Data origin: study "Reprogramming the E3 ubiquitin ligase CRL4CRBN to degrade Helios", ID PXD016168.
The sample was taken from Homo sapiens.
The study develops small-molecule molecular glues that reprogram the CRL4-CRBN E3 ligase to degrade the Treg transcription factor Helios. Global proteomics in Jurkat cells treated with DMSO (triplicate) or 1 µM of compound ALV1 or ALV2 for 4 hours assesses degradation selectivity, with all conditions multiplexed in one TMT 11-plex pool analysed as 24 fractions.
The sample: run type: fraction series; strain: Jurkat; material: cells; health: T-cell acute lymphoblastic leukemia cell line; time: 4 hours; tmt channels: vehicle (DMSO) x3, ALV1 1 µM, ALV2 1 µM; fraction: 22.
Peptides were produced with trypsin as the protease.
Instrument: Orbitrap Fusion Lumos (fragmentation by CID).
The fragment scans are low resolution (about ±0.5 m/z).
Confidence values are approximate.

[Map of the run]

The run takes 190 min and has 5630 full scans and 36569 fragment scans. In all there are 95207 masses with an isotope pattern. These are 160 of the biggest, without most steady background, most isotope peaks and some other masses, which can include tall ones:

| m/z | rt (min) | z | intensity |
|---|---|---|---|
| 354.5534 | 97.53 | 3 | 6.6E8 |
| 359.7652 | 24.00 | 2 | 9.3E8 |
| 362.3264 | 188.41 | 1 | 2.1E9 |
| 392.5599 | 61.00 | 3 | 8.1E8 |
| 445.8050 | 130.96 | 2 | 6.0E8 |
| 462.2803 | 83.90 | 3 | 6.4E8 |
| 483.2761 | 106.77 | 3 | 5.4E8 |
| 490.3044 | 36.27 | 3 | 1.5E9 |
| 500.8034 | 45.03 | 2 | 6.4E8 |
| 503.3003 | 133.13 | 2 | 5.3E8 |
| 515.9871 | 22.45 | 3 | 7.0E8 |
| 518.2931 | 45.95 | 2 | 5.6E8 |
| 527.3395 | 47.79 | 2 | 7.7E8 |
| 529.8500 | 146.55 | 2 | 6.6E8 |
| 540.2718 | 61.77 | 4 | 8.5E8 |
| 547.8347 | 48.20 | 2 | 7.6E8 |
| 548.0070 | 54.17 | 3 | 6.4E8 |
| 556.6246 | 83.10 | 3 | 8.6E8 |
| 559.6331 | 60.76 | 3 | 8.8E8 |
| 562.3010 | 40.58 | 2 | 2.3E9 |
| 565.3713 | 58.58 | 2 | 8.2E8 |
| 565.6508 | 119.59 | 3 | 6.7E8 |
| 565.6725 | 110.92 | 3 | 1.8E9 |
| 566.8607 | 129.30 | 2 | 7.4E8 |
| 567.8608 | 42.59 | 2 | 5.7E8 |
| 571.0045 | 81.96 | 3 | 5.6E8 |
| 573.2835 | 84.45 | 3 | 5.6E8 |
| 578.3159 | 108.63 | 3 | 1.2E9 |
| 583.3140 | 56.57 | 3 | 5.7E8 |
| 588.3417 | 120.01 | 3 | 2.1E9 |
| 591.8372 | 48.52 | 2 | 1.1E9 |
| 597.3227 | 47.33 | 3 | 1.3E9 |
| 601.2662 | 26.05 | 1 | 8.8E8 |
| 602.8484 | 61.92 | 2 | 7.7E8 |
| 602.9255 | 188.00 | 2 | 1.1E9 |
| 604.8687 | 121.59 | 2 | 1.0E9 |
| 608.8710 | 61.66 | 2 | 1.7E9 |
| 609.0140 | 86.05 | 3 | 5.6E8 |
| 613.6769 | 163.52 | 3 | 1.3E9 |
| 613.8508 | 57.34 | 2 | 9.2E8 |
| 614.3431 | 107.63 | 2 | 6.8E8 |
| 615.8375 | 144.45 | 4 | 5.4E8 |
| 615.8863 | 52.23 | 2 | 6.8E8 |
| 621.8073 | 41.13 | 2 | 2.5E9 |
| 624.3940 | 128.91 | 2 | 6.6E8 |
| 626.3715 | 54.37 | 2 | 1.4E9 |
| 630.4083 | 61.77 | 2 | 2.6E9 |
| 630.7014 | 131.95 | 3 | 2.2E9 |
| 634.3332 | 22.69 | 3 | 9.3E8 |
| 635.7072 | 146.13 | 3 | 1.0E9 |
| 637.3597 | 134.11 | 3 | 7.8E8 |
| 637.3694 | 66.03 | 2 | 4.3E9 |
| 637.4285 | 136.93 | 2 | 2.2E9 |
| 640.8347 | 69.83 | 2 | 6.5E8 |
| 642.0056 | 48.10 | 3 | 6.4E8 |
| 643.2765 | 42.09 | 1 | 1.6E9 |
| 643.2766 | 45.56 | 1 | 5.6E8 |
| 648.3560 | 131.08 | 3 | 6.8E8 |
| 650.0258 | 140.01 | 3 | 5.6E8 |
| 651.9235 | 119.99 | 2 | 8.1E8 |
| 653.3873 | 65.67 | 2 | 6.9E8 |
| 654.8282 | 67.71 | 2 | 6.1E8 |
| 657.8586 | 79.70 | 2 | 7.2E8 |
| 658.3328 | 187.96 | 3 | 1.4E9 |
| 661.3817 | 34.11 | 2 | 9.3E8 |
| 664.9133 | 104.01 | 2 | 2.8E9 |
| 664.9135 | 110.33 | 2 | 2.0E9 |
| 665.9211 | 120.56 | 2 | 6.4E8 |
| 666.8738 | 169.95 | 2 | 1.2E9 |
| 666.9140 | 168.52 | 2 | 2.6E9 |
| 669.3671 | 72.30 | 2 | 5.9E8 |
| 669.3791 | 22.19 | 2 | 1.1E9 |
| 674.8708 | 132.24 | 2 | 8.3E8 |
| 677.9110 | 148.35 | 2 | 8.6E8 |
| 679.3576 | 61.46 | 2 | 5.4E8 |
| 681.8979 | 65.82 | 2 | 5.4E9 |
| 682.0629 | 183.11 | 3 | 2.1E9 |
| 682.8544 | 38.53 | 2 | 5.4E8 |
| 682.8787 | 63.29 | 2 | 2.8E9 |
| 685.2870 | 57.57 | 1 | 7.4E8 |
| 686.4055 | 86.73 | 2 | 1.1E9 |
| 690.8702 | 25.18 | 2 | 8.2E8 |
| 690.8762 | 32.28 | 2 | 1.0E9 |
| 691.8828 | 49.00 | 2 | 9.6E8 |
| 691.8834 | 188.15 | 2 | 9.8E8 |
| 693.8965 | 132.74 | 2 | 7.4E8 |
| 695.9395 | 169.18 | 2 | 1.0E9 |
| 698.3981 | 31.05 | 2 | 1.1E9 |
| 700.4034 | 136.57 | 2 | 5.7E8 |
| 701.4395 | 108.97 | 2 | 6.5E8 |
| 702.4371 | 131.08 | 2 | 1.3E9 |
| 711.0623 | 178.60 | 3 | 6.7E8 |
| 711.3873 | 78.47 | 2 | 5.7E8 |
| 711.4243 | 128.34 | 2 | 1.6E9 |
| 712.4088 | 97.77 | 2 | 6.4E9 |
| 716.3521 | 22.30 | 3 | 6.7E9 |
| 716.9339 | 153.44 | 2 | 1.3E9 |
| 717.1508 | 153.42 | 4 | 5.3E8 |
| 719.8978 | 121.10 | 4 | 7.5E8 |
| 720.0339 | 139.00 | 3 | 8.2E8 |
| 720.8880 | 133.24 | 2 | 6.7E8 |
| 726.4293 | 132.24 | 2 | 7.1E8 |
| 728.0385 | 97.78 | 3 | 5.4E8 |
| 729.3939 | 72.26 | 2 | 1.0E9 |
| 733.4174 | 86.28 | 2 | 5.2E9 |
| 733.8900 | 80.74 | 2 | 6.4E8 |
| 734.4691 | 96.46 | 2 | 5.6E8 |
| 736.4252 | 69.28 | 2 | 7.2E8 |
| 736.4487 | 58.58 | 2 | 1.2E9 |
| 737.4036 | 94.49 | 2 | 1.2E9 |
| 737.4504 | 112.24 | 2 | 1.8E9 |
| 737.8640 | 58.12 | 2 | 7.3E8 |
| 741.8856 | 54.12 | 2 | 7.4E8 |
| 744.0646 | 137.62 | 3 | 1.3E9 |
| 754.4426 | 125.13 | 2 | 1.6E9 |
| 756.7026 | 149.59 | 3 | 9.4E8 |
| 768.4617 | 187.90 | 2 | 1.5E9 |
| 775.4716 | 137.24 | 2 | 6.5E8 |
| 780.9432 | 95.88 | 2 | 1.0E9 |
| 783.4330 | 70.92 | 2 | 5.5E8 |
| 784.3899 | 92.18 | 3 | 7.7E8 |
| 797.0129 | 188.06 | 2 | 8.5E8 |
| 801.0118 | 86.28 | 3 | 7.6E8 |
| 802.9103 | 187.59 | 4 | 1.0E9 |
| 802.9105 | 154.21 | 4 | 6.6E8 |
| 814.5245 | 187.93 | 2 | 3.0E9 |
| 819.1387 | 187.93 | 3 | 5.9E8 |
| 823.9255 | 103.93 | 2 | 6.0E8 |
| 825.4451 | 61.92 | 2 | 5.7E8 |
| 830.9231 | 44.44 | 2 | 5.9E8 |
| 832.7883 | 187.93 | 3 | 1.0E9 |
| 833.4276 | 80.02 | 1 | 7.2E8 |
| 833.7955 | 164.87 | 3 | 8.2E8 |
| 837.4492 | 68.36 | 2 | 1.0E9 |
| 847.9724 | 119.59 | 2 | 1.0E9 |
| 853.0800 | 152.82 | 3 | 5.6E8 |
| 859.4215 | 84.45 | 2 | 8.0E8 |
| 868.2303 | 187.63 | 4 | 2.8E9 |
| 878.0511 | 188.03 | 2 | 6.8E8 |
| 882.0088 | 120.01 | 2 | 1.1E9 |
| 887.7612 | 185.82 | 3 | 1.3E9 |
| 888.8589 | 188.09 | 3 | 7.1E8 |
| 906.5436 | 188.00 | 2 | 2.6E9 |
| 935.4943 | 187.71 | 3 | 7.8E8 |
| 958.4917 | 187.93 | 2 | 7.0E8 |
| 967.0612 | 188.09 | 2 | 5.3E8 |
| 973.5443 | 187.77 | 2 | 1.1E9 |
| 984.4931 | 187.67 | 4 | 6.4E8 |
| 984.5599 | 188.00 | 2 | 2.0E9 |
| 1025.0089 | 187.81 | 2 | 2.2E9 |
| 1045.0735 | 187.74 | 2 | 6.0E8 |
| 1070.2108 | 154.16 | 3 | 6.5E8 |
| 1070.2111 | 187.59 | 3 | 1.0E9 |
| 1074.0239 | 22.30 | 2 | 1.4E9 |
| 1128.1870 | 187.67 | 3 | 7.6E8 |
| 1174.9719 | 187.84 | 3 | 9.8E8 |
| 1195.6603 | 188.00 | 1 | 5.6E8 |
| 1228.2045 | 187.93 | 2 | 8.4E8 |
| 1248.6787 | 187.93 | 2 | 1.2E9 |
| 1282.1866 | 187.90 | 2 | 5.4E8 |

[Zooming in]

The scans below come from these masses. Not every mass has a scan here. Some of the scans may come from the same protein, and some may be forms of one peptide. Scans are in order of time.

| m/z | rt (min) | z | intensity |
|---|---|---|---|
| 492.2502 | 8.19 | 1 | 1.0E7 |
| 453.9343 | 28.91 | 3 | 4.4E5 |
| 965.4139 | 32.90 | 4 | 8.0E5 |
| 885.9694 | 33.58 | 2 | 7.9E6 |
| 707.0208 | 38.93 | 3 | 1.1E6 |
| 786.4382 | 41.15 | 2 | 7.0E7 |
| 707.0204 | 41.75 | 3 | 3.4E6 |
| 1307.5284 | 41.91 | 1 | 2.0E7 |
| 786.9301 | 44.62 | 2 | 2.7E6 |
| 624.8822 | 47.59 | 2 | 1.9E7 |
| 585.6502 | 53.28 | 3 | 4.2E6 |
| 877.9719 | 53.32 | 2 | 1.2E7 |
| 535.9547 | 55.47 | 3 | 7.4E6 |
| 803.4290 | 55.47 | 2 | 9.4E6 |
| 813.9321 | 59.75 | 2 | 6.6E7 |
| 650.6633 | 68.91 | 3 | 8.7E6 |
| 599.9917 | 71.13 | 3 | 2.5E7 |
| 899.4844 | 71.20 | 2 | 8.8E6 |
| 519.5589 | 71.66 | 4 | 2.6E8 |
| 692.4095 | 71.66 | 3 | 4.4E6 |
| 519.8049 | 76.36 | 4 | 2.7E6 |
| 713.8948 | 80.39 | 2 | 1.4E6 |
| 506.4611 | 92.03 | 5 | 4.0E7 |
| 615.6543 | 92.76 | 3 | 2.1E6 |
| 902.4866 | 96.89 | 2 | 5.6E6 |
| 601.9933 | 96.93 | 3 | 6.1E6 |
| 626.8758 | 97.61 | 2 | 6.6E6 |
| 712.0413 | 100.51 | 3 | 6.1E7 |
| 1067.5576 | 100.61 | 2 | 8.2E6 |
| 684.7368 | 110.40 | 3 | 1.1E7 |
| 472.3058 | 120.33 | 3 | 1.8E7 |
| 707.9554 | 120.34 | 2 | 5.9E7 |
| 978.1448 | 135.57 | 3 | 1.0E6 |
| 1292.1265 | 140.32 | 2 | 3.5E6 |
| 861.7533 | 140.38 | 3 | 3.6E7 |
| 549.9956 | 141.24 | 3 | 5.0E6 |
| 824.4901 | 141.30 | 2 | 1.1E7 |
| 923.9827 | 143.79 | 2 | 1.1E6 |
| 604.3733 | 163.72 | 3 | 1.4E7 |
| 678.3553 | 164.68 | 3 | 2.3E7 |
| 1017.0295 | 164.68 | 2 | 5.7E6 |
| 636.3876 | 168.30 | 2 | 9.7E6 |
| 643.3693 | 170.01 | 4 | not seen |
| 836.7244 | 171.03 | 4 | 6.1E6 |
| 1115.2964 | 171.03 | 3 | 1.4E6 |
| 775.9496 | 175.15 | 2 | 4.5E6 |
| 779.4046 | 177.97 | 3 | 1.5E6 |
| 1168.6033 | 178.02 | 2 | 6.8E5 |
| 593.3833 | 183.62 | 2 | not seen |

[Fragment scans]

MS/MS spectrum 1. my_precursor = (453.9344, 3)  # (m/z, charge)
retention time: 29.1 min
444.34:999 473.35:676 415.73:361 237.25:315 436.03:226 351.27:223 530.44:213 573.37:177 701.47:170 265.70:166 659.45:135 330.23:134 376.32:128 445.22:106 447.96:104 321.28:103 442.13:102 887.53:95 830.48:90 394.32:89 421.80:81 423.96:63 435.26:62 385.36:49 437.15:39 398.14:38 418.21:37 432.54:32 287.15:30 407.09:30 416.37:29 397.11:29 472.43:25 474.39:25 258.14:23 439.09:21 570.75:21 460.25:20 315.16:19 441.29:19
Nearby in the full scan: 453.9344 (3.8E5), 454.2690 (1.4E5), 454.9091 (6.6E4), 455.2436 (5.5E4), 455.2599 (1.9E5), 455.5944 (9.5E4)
Matches:
  (+229.16)-ETLQEGPK(+229.16) - 0.99
Annotated peaks:
237.25: y2²⁺
265.70: y3²⁺
321.28: y4-H2O²⁺
330.23: y4²⁺
351.27: b4²⁺
376.32: y1
385.36: y5-H2O²⁺
394.32: y5²⁺
415.73: b5²⁺
435.26: b6-H2O²⁺
444.34: b6²⁺
447.96: precursor-H2O³⁺
460.25: b2
473.35: y2
474.39: y2 isotope
530.44: y3
573.37: b3
659.45: y4
701.47: b4
830.48: b5
887.53: b6

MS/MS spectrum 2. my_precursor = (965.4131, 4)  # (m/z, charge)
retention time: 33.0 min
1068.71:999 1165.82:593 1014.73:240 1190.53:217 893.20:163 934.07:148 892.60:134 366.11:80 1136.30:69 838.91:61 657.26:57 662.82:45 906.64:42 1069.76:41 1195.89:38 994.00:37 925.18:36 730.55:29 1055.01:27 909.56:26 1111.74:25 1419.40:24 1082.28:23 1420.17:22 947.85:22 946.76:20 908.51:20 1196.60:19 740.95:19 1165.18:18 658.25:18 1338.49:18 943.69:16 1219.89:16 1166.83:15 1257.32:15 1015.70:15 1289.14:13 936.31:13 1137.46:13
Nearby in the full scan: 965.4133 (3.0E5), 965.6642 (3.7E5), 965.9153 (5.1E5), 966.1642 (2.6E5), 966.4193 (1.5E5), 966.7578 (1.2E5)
Matches:
  (+229.16)-STPSDTC(+57.02)C(+57.02)ELESDC(+57.02)DSDEGSLFTLSSISSESAR - 0.60
Annotated peaks:
893.20: y17²⁺

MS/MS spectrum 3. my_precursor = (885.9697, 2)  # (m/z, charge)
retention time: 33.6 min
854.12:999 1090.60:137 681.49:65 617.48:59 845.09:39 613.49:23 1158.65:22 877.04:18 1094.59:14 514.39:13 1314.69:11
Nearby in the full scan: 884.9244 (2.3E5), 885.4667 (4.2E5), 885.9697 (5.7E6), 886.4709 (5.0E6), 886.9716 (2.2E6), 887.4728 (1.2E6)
Matches:
  (+229.16)-GGLGVSSSTDGTM(+15.99)K(+229.16) - 0.90
Annotated peaks:
514.39: b4
613.49: b5
681.49: y4
1090.60: b10
1158.65: y9
1314.69: y11

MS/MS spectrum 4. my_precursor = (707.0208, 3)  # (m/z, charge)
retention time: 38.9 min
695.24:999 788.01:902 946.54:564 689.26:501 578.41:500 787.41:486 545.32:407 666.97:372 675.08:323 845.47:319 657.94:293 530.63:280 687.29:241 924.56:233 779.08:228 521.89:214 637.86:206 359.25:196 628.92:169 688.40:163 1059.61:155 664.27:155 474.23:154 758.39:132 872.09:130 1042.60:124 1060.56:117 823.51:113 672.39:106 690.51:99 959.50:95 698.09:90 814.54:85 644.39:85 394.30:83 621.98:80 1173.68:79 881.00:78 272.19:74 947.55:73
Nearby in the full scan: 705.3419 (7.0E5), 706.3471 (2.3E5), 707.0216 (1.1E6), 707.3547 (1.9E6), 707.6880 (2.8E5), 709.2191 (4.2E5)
Matches:
  (+229.16)-GTENGVN(+0.98)GTLTSNVADSPR - 0.95
Annotated peaks:
272.19: y2
359.25: y3
394.30: b6²⁺
474.23: y4
530.63: y10²⁺ or b9²⁺
545.32: y5
578.41: b10-H2O²⁺
628.92: b11-H2O²⁺
637.86: b11²⁺
644.39: y6
657.94: y13-H2O²⁺
666.97: y13²⁺
672.39: b12-H2O²⁺
758.39: y7
779.08: b14-H2O²⁺
787.41: b6
788.01: b14²⁺
814.54: b15-H2O²⁺
823.51: b15²⁺
845.47: y8
872.09: b16-H2O²⁺
881.00: b16²⁺
924.56: b17²⁺
946.54: y9
947.55: y9 isotope
959.50: b8
1042.60: b9-H2O or y10-NH3
1059.61: y10
1173.68: b10

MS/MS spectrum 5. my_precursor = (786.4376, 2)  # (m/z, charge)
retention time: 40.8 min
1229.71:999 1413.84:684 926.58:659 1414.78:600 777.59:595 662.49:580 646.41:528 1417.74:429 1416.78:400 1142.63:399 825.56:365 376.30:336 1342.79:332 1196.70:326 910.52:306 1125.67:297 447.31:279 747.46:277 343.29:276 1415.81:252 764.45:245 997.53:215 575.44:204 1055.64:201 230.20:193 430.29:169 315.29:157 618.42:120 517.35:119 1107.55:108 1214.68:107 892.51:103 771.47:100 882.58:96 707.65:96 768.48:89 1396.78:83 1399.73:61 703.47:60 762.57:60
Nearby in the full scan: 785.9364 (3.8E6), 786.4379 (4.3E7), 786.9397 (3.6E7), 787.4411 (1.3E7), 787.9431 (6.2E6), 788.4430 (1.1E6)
Matches:
  (+229.16)-LSSETYSQAK(+229.16) - 0.99
Annotated peaks:
315.29: a1
343.29: b1
376.30: y1
430.29: b2
447.31: y2
517.35: b3
575.44: y3
618.42: a4
646.41: b4
662.49: y4
747.46: b5
777.59: precursor-H2O²⁺
825.56: y5
882.58: a6
892.51: b6-H2O
910.52: b6
926.58: y6
997.53: b7
1055.64: y7
1107.55: b8-H2O
1125.67: b8
1142.63: y8
1196.70: b9
1229.71: y9

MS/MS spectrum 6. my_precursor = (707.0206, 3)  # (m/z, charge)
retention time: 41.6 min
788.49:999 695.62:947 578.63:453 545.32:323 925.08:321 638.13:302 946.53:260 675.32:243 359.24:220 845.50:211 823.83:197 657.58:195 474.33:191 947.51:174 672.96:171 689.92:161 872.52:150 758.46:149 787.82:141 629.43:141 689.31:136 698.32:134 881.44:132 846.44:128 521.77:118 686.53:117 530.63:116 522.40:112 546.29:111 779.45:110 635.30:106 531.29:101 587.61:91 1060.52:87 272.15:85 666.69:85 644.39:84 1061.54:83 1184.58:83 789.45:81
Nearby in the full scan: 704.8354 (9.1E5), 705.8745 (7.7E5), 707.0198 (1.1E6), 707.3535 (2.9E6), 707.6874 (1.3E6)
Same precursor as scan 4, but 3 min later. A modification may sit on another residue here, which would move the fragments between the two sites. Shared peaks include that scan's y3, y4, y5, y6, y7, y8, y9 and y13²⁺.
Matches:
  (+229.16)-GTEN(+0.98)GVNGTLTSNVADSPR - 0.90
Annotated peaks:
272.15: y2
359.24: y3
474.33: y4
530.63: y10²⁺ or b9²⁺
545.32: y5
546.29: y5 isotope
578.63: b10-H2O²⁺
587.61: b10²⁺
638.13: b11²⁺
644.39: y6
657.58: y13-H2O²⁺
666.69: y13²⁺
689.31: b5
758.46: y7
788.49: b6
789.45: b6 isotope
823.83: b15²⁺
845.50: y8
846.44: y8 isotope
946.53: y9
947.51: y9 isotope
1060.52: b9

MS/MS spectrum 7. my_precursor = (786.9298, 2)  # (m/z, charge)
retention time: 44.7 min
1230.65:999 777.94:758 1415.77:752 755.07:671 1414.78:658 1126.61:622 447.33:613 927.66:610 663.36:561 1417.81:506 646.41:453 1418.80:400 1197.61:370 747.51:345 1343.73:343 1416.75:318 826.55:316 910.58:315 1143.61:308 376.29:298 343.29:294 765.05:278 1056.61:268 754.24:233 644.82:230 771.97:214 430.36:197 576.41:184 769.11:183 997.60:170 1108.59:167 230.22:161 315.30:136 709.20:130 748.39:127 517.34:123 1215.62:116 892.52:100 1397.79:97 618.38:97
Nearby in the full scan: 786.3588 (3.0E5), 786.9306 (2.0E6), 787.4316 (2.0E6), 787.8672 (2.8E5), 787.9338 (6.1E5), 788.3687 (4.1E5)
Compared with scan 5, the neutral mass is about 0.98 Da heavier. The peaks in common include scan 5's b2, b3, b4, b5, b6, b7, y1 and y2.
Matches:
  (+229.16)-LSSETYSQ(+0.98)AK(+229.16) - 0.99
Annotated peaks:
315.30: a1
343.29: b1
376.29: y1
430.36: b2
447.33: y2
517.34: b3
576.41: y3
618.38: a4
646.41: b4
663.36: y4
747.51: b5
748.39: b5 isotope
777.94: precursor-H2O²⁺
826.55: y5
892.52: b6-H2O
910.58: b6
927.66: y6
997.60: b7
1056.61: y7
1108.59: b8-H2O
1126.61: b8
1143.61: y8
1197.61: b9
1230.65: y9

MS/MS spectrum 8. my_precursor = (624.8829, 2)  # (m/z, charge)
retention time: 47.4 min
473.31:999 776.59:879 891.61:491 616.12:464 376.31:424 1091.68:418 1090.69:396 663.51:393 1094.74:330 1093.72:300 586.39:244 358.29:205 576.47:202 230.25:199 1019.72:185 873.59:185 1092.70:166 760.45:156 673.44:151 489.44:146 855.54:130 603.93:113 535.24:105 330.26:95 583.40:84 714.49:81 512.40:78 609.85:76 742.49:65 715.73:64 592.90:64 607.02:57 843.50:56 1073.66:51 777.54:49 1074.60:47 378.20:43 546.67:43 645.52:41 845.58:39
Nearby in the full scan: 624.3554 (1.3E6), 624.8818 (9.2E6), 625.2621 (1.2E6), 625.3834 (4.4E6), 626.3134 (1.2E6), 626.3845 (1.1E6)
Matches:
  (+229.16)-QDLSSIK(+229.16) - 0.99
Annotated peaks:
330.26: a1
358.29: b1
376.31: y1
473.31: b2
489.44: y2
576.47: y3
586.39: b3
616.12: precursor-H2O²⁺
663.51: y4
673.44: b4
742.49: b5-H2O
760.45: b5
776.59: y5
777.54: y5 isotope
845.58: a6
855.54: b6-H2O
873.59: b6
891.61: y6

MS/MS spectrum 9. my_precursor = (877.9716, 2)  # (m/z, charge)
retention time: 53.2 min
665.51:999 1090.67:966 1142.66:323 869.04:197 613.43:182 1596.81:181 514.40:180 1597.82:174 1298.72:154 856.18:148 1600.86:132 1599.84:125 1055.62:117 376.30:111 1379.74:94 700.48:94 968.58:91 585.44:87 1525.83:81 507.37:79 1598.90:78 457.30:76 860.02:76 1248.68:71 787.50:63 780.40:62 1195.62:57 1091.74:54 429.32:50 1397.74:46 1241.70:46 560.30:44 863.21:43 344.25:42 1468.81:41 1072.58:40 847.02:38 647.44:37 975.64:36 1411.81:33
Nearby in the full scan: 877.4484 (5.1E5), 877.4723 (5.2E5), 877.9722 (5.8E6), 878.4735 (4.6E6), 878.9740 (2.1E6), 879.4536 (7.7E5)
Relative to scan 3, the neutral mass is about 16.00 Da lighter. The peaks in common include that scan's b4, b5 and b10. Shifted by that mass: that scan's y4 to 665.51, y9 to 1142.66, y11 to 1298.72.
Matches:
  (+229.16)-GGLGVSSSTDGTMK(+229.16) - 0.99
Annotated peaks:
344.25: b2
376.30: y1
429.32: a3
457.30: b3
507.37: y2
514.40: b4
585.44: a5
613.43: b5
647.44: y4-H2O
665.51: y4
700.48: b6
780.40: y5
787.50: b7
869.04: precursor-H2O²⁺
968.58: y7
975.64: b9
1055.62: y8
1072.58: b10-H2O
1090.67: b10
1091.74: b10 isotope
1142.66: y9
1241.70: y10
1248.68: b12
1298.72: y11
1379.74: b13
1411.81: y12
1468.81: y13

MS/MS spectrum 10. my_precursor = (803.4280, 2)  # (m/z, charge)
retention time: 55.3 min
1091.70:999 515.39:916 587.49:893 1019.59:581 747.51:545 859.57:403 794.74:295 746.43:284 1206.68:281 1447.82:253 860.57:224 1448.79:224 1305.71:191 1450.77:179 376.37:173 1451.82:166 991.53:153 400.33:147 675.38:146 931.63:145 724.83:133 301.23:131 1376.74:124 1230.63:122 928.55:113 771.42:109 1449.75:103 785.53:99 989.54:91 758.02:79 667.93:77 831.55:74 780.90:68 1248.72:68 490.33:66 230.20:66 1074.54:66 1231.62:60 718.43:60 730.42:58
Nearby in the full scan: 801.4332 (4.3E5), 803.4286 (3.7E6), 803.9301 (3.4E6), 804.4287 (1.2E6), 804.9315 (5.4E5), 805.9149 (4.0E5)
Matches:
  (+229.16)-AVDC(+57.02)ALC(+57.02)PNK(+229.16) - 0.99
Annotated peaks:
301.23: b1
376.37: y1
400.33: b2
490.33: y2
515.39: b3
587.49: y3
675.38: b4
718.43: a5
730.42: y4-NH3
746.43: b5
747.51: y4
794.74: precursor-H2O²⁺
831.55: a6
859.57: b6
860.57: y5
931.63: y6
991.53: a7
1019.59: b7
1074.54: y7-NH3
1091.70: y7
1206.68: y8
1230.63: b9
1231.62: b9 isotope
1305.71: y9

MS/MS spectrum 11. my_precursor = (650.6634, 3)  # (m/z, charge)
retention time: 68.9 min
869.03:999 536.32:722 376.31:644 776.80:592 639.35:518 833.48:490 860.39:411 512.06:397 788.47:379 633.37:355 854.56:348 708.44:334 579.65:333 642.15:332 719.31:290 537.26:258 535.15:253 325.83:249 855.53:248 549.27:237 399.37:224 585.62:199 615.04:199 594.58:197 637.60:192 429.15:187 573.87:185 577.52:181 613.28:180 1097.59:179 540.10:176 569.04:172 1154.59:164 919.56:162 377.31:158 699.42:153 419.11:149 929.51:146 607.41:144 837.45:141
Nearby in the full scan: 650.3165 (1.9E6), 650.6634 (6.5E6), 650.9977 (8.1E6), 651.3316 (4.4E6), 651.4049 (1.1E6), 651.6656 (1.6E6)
Matches:
  LTALDYHNPAGFNC(+57.02)K(+229.16) - 0.99
Annotated peaks:
325.83: y3²⁺
376.31: y1
377.31: y1 isotope
399.37: b4 or y4²⁺
512.06: y7²⁺
536.32: y2
537.26: y2 isotope
540.10: b10-H2O²⁺
549.27: b10²⁺
569.04: y8²⁺
577.52: b11²⁺
579.65: y13³⁺
613.28: y14³⁺
637.60: y9²⁺
642.15: b12-H2O²⁺
719.31: y10²⁺
776.80: y11²⁺
837.45: y5-NH3
854.56: y5

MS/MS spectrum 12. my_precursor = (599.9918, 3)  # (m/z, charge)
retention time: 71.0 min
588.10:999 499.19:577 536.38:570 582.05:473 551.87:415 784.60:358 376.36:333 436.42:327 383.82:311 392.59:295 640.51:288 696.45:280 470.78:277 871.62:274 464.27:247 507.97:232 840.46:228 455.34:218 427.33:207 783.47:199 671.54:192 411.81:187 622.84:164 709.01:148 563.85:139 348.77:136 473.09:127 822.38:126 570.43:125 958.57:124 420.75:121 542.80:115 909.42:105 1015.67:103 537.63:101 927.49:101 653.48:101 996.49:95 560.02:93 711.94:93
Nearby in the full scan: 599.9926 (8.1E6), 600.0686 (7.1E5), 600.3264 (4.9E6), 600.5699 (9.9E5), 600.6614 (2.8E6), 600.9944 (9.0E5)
Matches:
  (+229.16)-GAIVTISSGSC(+57.02)C(+57.02)K(+229.16) - 0.99
Annotated peaks:
348.77: y3²⁺
376.36: y1
383.82: b6-H2O²⁺
420.75: y5²⁺
427.33: b7-H2O²⁺
436.42: b7²⁺
464.27: y6²⁺
507.97: y7²⁺
536.38: y2
551.87: b10²⁺
570.43: b4
653.48: b5-H2O
671.54: b5
696.45: y3
711.94: b12²⁺ or y11-H2O²⁺
783.47: y4
784.60: b6
840.46: y5
871.62: b7
927.49: y6
958.57: b8
996.49: y7-H2O
1015.67: b9

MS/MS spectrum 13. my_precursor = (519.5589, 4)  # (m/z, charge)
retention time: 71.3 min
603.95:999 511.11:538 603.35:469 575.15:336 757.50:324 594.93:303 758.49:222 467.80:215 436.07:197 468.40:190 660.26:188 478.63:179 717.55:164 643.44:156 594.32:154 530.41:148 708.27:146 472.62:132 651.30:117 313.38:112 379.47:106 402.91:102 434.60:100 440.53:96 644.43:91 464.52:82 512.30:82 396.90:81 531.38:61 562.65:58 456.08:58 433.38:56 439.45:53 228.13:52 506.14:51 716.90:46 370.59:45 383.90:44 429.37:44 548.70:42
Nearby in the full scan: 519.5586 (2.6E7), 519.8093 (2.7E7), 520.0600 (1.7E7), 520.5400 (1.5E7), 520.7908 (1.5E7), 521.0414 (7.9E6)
Matches:
  (+229.16)-QATINIGTIGHVAHGK(+229.16) - 0.99
Annotated peaks:
383.90: y9³⁺
402.91: y10³⁺
429.37: b2
433.38: y2
439.45: y6²⁺
440.53: y11³⁺
467.80: y7²⁺
478.63: y12³⁺
530.41: b3
531.38: b3 isotope
575.15: y9²⁺
603.35: y10²⁺
643.44: b4
716.90: y12²⁺
757.50: b5

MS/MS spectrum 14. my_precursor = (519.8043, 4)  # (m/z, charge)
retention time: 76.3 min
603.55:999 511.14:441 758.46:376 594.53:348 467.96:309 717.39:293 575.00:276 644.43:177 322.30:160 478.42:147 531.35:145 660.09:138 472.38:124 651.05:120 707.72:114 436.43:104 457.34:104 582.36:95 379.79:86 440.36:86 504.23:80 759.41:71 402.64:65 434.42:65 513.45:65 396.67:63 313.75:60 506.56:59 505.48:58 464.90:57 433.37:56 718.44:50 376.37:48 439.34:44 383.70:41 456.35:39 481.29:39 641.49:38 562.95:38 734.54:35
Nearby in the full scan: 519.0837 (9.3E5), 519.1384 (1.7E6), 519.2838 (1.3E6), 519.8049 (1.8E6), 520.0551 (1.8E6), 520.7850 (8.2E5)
Against scan 13, the neutral mass is about 0.98 Da heavier. The peaks in common include that scan's y2, y6²⁺, y7²⁺, y9²⁺, y10²⁺, y11³⁺, y12²⁺ and y12³⁺.
Matches:
  (+229.16)-Q(+0.98)ATINIGTIGHVAHGK(+229.16) - 0.60
  (+229.16)-QATIN(+0.98)IGTIGHVAHGK(+229.16) - 0.35
Positional isomers that this scan does not fully resolve.
Annotated peaks under the best match:
376.37: y1
433.37: y2
439.34: y6²⁺
440.36: y11³⁺
467.96: y7²⁺
478.42: y12³⁺
531.35: b3
575.00: y9²⁺
594.53: y10-H2O²⁺
603.55: y10²⁺
641.49: y4
644.43: b4
651.05: y11-H2O²⁺
660.09: y11²⁺ or b11-H2O²⁺
717.39: y12²⁺
758.46: b5
759.41: b5 isotope

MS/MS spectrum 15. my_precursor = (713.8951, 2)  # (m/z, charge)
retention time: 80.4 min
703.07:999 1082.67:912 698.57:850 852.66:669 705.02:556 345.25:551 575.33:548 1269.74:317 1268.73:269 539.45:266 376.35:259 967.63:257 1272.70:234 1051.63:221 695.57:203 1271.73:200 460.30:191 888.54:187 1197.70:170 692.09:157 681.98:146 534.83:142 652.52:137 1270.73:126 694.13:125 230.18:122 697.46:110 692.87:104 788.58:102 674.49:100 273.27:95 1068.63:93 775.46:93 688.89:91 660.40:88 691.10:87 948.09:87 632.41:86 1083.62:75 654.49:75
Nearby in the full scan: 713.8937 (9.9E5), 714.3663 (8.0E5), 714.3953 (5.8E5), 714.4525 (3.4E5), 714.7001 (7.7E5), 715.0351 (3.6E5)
Matches:
  (+229.16)-N(+0.98)DDSLLYK(+229.16) - 0.99
Annotated peaks:
345.25: b1
376.35: y1
460.30: b2
539.45: y2
575.33: b3
652.52: y3
705.02: precursor-H2O²⁺
775.46: b5
852.66: y5
888.54: b6
967.63: y6
1051.63: b7
1082.67: y7
1083.62: y7 isotope

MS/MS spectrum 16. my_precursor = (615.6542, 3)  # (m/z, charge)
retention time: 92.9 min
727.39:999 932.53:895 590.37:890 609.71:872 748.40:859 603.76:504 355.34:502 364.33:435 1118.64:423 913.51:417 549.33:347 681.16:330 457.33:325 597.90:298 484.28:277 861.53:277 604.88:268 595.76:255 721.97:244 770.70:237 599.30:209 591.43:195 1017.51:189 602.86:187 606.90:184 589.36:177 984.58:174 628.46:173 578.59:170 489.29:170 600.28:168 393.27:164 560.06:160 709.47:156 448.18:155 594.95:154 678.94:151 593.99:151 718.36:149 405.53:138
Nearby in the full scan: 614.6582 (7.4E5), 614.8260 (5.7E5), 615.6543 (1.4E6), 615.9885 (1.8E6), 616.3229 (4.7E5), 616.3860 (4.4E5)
Matches:
  (+229.16)-YPEELAWHTNLSR - 0.99
Annotated peaks:
364.33: y6²⁺
393.27: b1
457.33: y7²⁺
489.29: y4
549.33: y9²⁺
560.06: b7²⁺
590.37: y5
591.43: y5 isotope
609.71: precursor-H2O³⁺
628.46: b8²⁺
727.39: y6
748.40: b4
861.53: b5
913.51: y7
932.53: b6
984.58: y8
1118.64: b7

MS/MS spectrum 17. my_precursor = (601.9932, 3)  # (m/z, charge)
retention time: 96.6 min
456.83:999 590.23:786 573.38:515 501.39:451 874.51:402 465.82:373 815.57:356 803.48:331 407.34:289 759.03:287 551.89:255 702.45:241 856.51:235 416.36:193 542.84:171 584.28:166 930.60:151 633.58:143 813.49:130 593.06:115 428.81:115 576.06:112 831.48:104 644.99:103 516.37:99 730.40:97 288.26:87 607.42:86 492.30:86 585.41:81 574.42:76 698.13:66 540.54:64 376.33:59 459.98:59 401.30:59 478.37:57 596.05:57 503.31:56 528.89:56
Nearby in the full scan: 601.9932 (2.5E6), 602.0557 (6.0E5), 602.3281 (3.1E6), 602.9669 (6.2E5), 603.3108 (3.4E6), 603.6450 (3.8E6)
Matches:
  (+229.16)-DASVQTVATEGDLLR - 0.99
Annotated peaks:
288.26: y2
401.30: y3
416.36: b2
428.81: y8-H2O²⁺
456.83: b7-H2O²⁺
465.82: b7²⁺
478.37: y9-H2O²⁺
492.30: b8-H2O²⁺
501.39: b8²⁺
503.31: b3
516.37: y4
528.89: y10-H2O²⁺
542.84: b9-H2O²⁺
551.89: b9²⁺
573.38: y5
584.28: b4-H2O
585.41: b4-H2O isotope
593.06: y11-H2O²⁺
596.05: precursor-H2O³⁺
607.42: b10-H2O²⁺
644.99: b11²⁺
702.45: y6
730.40: b5 or y14²⁺
759.03: b13²⁺
803.48: y7
813.49: b6-H2O
815.57: b14²⁺
831.48: b6
856.51: y8-H2O
874.51: y8
930.60: b7

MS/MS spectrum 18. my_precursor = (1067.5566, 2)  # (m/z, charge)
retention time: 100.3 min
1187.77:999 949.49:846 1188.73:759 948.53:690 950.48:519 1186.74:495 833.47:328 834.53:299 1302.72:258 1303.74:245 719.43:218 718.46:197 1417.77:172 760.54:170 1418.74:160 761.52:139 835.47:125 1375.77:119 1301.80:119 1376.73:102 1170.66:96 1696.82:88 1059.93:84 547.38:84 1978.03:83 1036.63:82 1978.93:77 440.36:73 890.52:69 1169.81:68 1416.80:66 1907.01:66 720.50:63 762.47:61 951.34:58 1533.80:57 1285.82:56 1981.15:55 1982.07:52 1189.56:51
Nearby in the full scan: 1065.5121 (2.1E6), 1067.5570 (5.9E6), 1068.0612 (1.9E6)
Matches:
  (+229.16)-PIYDDDPSLEGGVNGK(+229.16) - 0.90
Annotated peaks:
440.36: b2
547.38: y3
718.46: b4
760.54: y6
833.47: b5
948.53: b6
1169.81: y10-NH3
1186.74: y10
1301.80: y11
1416.80: y12

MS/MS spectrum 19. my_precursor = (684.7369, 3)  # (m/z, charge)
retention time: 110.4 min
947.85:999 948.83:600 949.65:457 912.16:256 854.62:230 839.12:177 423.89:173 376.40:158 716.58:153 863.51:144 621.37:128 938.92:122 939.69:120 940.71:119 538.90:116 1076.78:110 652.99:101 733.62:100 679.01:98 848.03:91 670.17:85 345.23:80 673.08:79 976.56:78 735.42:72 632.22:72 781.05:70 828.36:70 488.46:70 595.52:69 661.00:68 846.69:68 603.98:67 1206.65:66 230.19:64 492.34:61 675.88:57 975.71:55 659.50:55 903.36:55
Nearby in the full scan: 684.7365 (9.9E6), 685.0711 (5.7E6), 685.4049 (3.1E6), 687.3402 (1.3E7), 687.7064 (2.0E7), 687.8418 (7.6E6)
Matches:
  (+229.16)-DFENQITELK(+229.16)K(+229.16) - 0.99
Annotated peaks:
345.23: b1
376.40: y1
488.46: y4²⁺
492.34: b2
538.90: y5²⁺
603.98: b8²⁺
621.37: b3
659.50: y7²⁺
679.01: precursor-H2O³⁺
716.58: y8²⁺ or y2-NH3
733.62: y2
735.42: b4
781.05: y9²⁺
839.12: b10²⁺
846.69: y3
854.62: y10²⁺
863.51: b5
975.71: y4
976.56: b6
1076.78: y5
1206.65: b8

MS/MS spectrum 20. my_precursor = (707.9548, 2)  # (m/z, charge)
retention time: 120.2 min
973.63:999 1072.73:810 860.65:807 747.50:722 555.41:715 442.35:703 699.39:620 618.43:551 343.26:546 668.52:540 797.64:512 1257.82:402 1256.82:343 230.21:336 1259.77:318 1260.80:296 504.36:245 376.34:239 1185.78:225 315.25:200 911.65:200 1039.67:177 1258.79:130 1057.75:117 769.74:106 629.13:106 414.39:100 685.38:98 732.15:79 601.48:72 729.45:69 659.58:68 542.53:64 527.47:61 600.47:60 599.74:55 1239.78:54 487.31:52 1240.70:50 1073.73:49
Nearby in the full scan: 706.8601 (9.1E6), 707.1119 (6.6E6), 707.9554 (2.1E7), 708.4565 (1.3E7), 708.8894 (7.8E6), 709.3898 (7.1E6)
Matches:
  (+229.16)-LVLLENQK(+229.16) - 0.99
Annotated peaks:
315.25: a1
343.26: b1
376.34: y1
414.39: a2
442.35: b2
504.36: y2
527.47: a3
555.41: b3
600.47: y3-H2O
601.48: y3-NH3
618.43: y3
668.52: b4
699.39: precursor-H2O²⁺
729.45: y4-H2O
747.50: y4
797.64: b5
860.65: y5
911.65: b6
973.63: y6
1039.67: b7
1072.73: y7
1073.73: y7 isotope

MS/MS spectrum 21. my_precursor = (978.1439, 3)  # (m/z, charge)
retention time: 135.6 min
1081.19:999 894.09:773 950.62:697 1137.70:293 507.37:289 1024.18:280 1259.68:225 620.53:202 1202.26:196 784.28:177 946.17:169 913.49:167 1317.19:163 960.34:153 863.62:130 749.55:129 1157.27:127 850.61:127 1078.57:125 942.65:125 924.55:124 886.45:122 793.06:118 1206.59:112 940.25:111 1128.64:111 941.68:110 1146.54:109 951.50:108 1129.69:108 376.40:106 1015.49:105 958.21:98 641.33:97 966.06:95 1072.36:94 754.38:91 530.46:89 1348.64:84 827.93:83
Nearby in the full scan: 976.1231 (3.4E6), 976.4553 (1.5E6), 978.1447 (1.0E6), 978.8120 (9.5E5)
Matches:
  IGEDDEINFLSDQHLQQSNEIMK(+229.16) - 0.99
Annotated peaks:
376.40: y1
507.37: y2
620.53: y3
641.33: b6-H2O
749.55: y4
754.38: b7-H2O
793.06: y11²⁺
850.61: y12²⁺
863.62: y5
886.45: b8
894.09: y13²⁺
941.68: y14-H2O²⁺
950.62: y6
951.50: y6 isotope
1015.49: b9-H2O
1024.18: y15²⁺
1078.57: y7
1081.19: y16²⁺
1128.64: b10-H2O or y17-H2O²⁺
1137.70: y17²⁺
1146.54: b10
1157.27: b20²⁺
1202.26: y18²⁺
1206.59: y8
1259.68: y19²⁺
1317.19: y20²⁺
1348.64: b12

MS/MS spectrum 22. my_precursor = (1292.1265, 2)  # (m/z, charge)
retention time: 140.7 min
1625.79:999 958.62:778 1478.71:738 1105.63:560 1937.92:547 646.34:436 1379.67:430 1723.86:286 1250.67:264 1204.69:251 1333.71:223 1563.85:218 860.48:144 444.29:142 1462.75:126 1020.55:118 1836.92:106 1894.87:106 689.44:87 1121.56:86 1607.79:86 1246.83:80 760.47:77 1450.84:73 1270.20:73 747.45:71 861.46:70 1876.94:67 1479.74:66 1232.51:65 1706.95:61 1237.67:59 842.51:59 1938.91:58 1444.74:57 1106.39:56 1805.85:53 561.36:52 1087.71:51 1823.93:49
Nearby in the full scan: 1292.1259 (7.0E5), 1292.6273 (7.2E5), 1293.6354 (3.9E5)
Matches:
  (+229.16)-VDSDTLC(+57.02)TEEVFPTAGAGTDLR - 0.99
Annotated peaks:
444.29: b2
561.36: y5
646.34: b4
689.44: y7
747.45: b5
760.47: y8
842.51: b6-H2O
860.48: b6
861.46: y9
958.62: y10
1020.55: b7
1087.71: y11-H2O
1105.63: y11
1121.56: b8
1204.69: y12
1232.51: b9-H2O
1250.67: b9
1333.71: y13
1379.67: b10
1444.74: y14-H2O
1450.84: a11
1462.75: y14
1478.71: b11
1479.74: b11 isotope
1563.85: y15
1607.79: b12-H2O
1625.79: b12
1706.95: y16-NH3
1723.86: y16
1805.85: b14-H2O
1823.93: b14
1836.92: y17
1876.94: b15-H2O
1894.87: b15
1937.92: y18
1938.91: y18 isotope

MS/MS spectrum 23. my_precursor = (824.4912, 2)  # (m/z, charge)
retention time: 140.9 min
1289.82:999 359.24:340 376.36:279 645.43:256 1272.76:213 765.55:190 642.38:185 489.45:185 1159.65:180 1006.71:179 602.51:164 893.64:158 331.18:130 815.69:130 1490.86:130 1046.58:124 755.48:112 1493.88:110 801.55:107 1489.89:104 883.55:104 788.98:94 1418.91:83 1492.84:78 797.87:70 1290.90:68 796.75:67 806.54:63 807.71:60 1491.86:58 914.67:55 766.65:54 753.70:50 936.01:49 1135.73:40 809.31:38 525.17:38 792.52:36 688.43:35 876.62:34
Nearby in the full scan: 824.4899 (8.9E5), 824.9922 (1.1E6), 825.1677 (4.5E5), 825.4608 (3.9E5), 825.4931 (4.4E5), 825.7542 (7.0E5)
Matches:
  (+229.16)-EPGEIQYLIK(+229.16) - 0.99
Annotated peaks:
331.18: a1
359.24: b1
376.36: y1
489.45: y2
602.51: y3
642.38: b4
645.43: y9²⁺
755.48: b5
765.55: y4
766.65: y4 isotope
815.69: precursor-H2O²⁺
876.62: y5-NH3
883.55: b6
893.64: y5
1006.71: y6
1046.58: b7
1135.73: y7
1159.65: b8
1272.76: b9
1289.82: y9
1290.90: y9 isotope

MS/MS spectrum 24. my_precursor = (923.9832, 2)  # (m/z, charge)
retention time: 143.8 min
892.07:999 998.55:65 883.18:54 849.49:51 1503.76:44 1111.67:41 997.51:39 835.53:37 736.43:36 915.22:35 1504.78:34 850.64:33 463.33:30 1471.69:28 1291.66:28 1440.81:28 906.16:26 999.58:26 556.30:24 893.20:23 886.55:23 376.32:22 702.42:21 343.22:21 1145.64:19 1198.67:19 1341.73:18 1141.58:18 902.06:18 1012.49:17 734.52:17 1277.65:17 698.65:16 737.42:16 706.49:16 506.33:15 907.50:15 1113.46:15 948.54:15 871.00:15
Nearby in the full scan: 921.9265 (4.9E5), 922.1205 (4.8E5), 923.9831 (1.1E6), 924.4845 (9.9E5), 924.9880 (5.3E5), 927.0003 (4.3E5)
Matches:
  (+229.16)-LYTVEYLSNM(+15.99)VGGR - 0.99
Annotated peaks:
343.22: b1
506.33: b2
706.49: b4
736.43: y7
737.42: y7 isotope
835.53: b5
849.49: y8
850.64: y8 isotope
915.22: precursor-H2O²⁺
998.55: b6
999.58: b6 isotope
1111.67: b7
1198.67: b8

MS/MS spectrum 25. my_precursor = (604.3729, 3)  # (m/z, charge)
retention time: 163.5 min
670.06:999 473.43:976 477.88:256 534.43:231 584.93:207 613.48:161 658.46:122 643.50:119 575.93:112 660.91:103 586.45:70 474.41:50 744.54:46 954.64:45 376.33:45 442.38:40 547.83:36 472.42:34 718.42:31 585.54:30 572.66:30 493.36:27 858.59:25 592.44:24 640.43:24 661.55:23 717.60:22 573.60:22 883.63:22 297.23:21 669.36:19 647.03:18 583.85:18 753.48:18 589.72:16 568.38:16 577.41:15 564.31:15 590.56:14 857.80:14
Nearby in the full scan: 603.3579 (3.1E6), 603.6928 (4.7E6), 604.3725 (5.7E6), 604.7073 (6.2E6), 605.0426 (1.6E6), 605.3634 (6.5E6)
Matches:
  (+229.16)-LESVPQALTGLPK(+229.16) - 0.99
Annotated peaks:
376.33: y1
442.38: b6²⁺
472.42: b2
473.43: y2
474.41: y2 isotope
477.88: b7²⁺
534.43: b8²⁺
575.93: b9-H2O²⁺
584.93: b9²⁺
586.45: y3
613.48: b10²⁺
640.43: b4-H2O
643.50: y4
658.46: b4
660.91: b11-H2O²⁺
670.06: b11²⁺
718.42: b12²⁺
744.54: y5
883.63: b6
954.64: b7

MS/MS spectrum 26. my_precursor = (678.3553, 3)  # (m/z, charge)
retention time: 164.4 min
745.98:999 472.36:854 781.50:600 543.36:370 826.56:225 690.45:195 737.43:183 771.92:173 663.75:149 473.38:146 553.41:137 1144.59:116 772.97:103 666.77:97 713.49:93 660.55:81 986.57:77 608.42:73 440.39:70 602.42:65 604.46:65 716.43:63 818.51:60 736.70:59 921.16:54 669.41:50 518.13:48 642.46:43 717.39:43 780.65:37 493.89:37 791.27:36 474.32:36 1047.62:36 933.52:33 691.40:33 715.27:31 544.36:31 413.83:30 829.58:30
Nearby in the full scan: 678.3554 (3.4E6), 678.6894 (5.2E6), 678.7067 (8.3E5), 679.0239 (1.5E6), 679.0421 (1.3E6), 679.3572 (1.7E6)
Matches:
  (+229.16)-PIIC(+57.02)IC(+57.02)NDQFAPSLR - 0.99
Annotated peaks:
440.39: b2
472.36: y4
473.38: y4 isotope
543.36: y5
544.36: y5 isotope
553.41: b3
604.46: y10²⁺
608.42: b8²⁺
690.45: y6
691.40: y6 isotope
713.49: b4
745.98: b10²⁺
781.50: b11²⁺
818.51: y7
826.56: b5
921.16: b14-H2O²⁺
933.52: y8
986.57: b6
1047.62: y9

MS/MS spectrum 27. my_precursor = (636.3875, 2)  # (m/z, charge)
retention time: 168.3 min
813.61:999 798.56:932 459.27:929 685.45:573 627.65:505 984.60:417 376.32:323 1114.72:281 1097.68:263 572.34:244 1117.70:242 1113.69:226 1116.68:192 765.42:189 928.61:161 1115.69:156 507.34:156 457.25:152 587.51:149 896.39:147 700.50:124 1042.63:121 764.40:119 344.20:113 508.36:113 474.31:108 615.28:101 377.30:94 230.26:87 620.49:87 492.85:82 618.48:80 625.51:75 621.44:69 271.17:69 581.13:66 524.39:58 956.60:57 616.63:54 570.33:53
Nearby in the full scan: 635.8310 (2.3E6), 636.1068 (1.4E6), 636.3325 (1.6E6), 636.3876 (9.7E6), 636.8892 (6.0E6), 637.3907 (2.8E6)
Matches:
  (+229.16)-NDLIIWIR - 0.99
Annotated peaks:
271.17: y2-NH3
344.20: b1
457.25: y3-NH3
459.27: b2
474.31: y3
570.33: y4-NH3
572.34: b3
587.51: y4
627.65: precursor-H2O²⁺
685.45: b4
700.50: y5
798.56: b5
813.61: y6
928.61: y7
956.60: a6
984.60: b6
1097.68: b7

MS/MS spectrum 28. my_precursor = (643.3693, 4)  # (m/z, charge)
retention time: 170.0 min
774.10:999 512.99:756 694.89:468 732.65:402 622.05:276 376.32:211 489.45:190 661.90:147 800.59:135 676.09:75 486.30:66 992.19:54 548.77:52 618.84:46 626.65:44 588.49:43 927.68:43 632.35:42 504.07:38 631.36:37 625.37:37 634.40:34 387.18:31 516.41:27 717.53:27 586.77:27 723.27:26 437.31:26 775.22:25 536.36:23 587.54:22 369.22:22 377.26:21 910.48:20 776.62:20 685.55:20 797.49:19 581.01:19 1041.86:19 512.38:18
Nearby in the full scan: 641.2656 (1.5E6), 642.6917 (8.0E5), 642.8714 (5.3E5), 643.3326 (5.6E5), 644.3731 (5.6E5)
Matches:
  (+229.16)-EGM(+15.99)FHHGVPIPVPPLEVLK(+229.16) - 0.99
Annotated peaks:
376.32: y1
377.26: y1 isotope
489.45: y2
512.99: y7²⁺
588.49: y3
661.90: b16³⁺
676.09: b10²⁺
694.89: b17³⁺
717.53: y4
732.65: b18³⁺
774.10: b12²⁺
927.68: y6
992.19: b16²⁺

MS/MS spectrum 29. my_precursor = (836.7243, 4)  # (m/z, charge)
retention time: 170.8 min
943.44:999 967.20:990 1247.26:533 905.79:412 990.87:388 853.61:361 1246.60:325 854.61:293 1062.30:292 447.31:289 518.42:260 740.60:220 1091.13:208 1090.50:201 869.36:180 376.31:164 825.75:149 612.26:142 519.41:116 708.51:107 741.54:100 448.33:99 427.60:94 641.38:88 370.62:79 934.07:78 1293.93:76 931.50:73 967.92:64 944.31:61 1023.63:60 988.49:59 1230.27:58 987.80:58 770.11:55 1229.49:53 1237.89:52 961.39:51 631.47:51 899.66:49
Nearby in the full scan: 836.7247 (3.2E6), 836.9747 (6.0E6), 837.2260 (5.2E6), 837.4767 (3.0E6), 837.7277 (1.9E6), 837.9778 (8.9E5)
Matches:
  (+229.16)-ALAGVVLPSQGPGGASELSSAHQLQQIAAK(+229.16) - 0.90
Annotated peaks:
376.31: y1
427.60: b7²⁺
447.31: y2
448.33: y2 isotope
518.42: y3
519.41: y3 isotope
631.47: y4
641.38: b5
708.51: y19³⁺ or b14-H2O²⁺
740.60: b6
770.11: y21³⁺
853.61: b7
1090.50: y20²⁺
1229.49: b24²⁺
1246.60: y23²⁺

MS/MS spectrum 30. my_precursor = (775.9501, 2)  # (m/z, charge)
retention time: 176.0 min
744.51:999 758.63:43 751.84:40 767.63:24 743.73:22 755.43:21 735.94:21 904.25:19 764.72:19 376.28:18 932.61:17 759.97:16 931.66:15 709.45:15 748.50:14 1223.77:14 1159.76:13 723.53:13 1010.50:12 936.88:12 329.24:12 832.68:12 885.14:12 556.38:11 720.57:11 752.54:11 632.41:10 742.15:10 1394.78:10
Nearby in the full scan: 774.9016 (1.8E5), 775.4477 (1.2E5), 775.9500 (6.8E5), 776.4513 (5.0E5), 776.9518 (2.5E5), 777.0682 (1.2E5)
Matches:
  (+229.16)-VINYLVM(+15.99)LNAR - 0.90
Annotated peaks:
931.66: b6

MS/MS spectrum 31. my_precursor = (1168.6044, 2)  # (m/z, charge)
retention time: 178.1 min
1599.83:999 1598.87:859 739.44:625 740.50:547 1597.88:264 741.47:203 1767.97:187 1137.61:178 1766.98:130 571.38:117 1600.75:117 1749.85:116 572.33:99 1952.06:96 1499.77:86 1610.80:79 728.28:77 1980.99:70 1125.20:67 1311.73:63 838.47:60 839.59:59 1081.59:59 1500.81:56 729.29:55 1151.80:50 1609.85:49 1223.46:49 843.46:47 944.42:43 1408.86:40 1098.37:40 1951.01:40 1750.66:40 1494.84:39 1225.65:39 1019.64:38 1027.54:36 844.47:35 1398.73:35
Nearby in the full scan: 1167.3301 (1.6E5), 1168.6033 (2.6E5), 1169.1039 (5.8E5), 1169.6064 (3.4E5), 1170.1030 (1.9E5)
Matches:
  (+229.16)-QPSWDPSPVSSTVPAPSPLSA - 0.90
Annotated peaks:
571.38: y6
739.44: y8
838.47: y9
843.46: b5
1027.54: b7
1597.88: b13

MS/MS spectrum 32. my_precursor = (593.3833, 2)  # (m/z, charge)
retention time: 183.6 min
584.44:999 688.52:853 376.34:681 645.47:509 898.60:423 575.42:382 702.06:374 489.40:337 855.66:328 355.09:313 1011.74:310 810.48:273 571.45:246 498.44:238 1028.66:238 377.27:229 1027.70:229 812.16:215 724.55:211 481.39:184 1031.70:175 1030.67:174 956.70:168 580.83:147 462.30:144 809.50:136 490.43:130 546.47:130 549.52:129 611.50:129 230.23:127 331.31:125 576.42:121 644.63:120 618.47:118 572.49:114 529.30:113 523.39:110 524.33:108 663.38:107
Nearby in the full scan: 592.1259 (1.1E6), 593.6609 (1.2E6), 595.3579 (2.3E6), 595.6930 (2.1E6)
Matches:
  (+229.16)-TMLLPLLR - 0.99
Annotated peaks:
331.31: b1
462.30: b2
481.39: y4-NH3
498.44: y4
575.42: b3
576.42: b3 isotope
584.44: precursor-H2O²⁺
611.50: y5
688.52: b4
724.55: y6
855.66: y7
898.60: b6
1011.74: b7

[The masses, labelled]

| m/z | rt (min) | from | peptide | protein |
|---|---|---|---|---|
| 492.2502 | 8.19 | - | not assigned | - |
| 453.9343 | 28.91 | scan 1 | (+229.16)-ETLQEGPK(+229.16) | ERCC6L |
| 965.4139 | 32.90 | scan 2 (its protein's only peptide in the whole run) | (+229.16)-STPSDTC(+57.02)C(+57.02)ELESDC(+57.02)DSDEGSLFTLSSISSESAR (uncertain) | LRRC66, if the peptide is right (rests on one peptide) |
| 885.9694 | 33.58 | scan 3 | (+229.16)-GGLGVSSSTDGTM(+15.99)K(+229.16) | PAAF1 |
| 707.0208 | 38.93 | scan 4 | (+229.16)-GTENGVN(+0.98)GTLTSNVADSPR | TRAM1 |
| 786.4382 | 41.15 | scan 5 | (+229.16)-LSSETYSQAK(+229.16) | NSUN2 |
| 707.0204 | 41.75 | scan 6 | (+229.16)-GTEN(+0.98)GVNGTLTSNVADSPR | TRAM1 |
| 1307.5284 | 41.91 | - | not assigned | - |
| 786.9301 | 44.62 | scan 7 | (+229.16)-LSSETYSQ(+0.98)AK(+229.16) | NSUN2 |
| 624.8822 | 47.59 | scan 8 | (+229.16)-QDLSSIK(+229.16) | ERCC6L |
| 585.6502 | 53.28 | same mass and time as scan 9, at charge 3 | (+229.16)-GGLGVSSSTDGTMK(+229.16) | PAAF1 |
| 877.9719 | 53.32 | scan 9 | (+229.16)-GGLGVSSSTDGTMK(+229.16) | PAAF1 |
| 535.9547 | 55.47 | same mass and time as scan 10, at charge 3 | (+229.16)-AVDC(+57.02)ALC(+57.02)PNK(+229.16) | BRPF1 |
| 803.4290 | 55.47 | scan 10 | (+229.16)-AVDC(+57.02)ALC(+57.02)PNK(+229.16) | BRPF1 |
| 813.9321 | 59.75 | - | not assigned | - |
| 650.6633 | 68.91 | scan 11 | LTALDYHNPAGFNC(+57.02)K(+229.16) | RTRAF |
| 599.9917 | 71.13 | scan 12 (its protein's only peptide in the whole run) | (+229.16)-GAIVTISSGSC(+57.02)C(+57.02)K(+229.16) | HSDL1 (rests on one peptide) |
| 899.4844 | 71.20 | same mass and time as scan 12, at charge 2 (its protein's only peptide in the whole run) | (+229.16)-GAIVTISSGSC(+57.02)C(+57.02)K(+229.16) | HSDL1 (rests on one peptide) |
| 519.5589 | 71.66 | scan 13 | (+229.16)-QATINIGTIGHVAHGK(+229.16) | EIF2S3B (or a close relative) |
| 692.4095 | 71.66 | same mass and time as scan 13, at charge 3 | (+229.16)-QATINIGTIGHVAHGK(+229.16) | EIF2S3B (or a close relative) |
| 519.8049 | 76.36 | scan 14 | (+229.16)-Q(+0.98)ATINIGTIGHVAHGK(+229.16) (site uncertain) | EIF2S3B (or a close relative) |
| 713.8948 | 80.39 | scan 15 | (+229.16)-N(+0.98)DDSLLYK(+229.16) | CHD1 (or a close relative) |
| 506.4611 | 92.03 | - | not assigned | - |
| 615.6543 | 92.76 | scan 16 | (+229.16)-YPEELAWHTNLSR | NSUN2 |
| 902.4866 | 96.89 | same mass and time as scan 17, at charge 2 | (+229.16)-DASVQTVATEGDLLR | CDK5RAP2 |
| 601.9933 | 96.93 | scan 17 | (+229.16)-DASVQTVATEGDLLR | CDK5RAP2 |
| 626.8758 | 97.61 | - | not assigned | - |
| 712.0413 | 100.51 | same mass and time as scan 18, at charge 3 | (+229.16)-PIYDDDPSLEGGVNGK(+229.16) | DNMT1 |
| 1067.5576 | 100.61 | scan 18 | (+229.16)-PIYDDDPSLEGGVNGK(+229.16) | DNMT1 |
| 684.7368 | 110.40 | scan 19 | (+229.16)-DFENQITELK(+229.16)K(+229.16) | CDK5RAP2 |
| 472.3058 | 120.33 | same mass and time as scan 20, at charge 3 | (+229.16)-LVLLENQK(+229.16) | BRPF1 |
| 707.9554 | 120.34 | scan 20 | (+229.16)-LVLLENQK(+229.16) | BRPF1 |
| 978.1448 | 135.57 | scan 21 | IGEDDEINFLSDQHLQQSNEIMK(+229.16) | CDK5RAP2 |
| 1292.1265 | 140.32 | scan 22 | (+229.16)-VDSDTLC(+57.02)TEEVFPTAGAGTDLR | NDUFS1 |
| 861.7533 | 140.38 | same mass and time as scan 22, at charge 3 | (+229.16)-VDSDTLC(+57.02)TEEVFPTAGAGTDLR | NDUFS1 |
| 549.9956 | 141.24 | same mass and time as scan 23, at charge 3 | (+229.16)-EPGEIQYLIK(+229.16) | CHD1 |
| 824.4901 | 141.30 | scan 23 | (+229.16)-EPGEIQYLIK(+229.16) | CHD1 |
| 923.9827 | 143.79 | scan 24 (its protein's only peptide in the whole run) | (+229.16)-LYTVEYLSNM(+15.99)VGGR | BLMH (rests on one peptide) |
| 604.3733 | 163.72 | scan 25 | (+229.16)-LESVPQALTGLPK(+229.16) | KDM3A |
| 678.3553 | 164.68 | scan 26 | (+229.16)-PIIC(+57.02)IC(+57.02)NDQFAPSLR | CHTF18 |
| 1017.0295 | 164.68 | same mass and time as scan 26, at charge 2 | (+229.16)-PIIC(+57.02)IC(+57.02)NDQFAPSLR | CHTF18 |
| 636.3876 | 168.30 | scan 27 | (+229.16)-NDLIIWIR | ERCC6L |
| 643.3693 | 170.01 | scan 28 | (+229.16)-EGM(+15.99)FHHGVPIPVPPLEVLK(+229.16) | BRPF1 |
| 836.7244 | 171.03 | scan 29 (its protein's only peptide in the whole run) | (+229.16)-ALAGVVLPSQGPGGASELSSAHQLQQIAAK(+229.16) | MAML1 (rests on one peptide) |
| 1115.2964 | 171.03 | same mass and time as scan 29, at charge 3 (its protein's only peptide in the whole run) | (+229.16)-ALAGVVLPSQGPGGASELSSAHQLQQIAAK(+229.16) | MAML1 (rests on one peptide) |
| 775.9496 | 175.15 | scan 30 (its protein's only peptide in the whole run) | (+229.16)-VINYLVM(+15.99)LNAR | MAGEA9 (rests on one peptide) |
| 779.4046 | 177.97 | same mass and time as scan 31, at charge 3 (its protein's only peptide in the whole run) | (+229.16)-QPSWDPSPVSSTVPAPSPLSA | RTN4 (rests on one peptide) |
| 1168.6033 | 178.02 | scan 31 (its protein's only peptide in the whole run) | (+229.16)-QPSWDPSPVSSTVPAPSPLSA | RTN4 (rests on one peptide) |
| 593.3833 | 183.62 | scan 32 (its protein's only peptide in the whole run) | (+229.16)-TMLLPLLR | PGS1 (rests on one peptide) |

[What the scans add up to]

- Scans 1, 8 and 27: 3 peptides of DNA excision repair protein ERCC-6-like (ERCC6L, Q2NKX8). These scans cover residues 365-372, 787-793 and 846-853 of its 1250 residues.
- Scans 5, 7 and 16: 2 peptides of RNA cytosine C(5)-methyltransferase NSUN2 (NSUN2, Q08J23). These scans cover residues 121-133 and 641-650 of its 767 residues.
- Scans 10, 20 and 28: 3 peptides of Peregrin (BRPF1, P55201). These scans cover residues 327-336, 771-778 and 1111-1129 of its 1214 residues.
- Scans 15 and 23: 2 peptides of Chromodomain-helicase-DNA-binding protein 1 (CHD1, O14646). These scans cover residues 312-321 and 621-628 of its 1710 residues. 1 of the peptides could also come from a close relative.
- Scans 17, 19 and 21: 3 peptides of CDK5 regulatory subunit-associated protein 2 (CDK5RAP2, Q96SN8). These scans cover residues 62-72, 715-737 and 870-884 of its 1893 residues.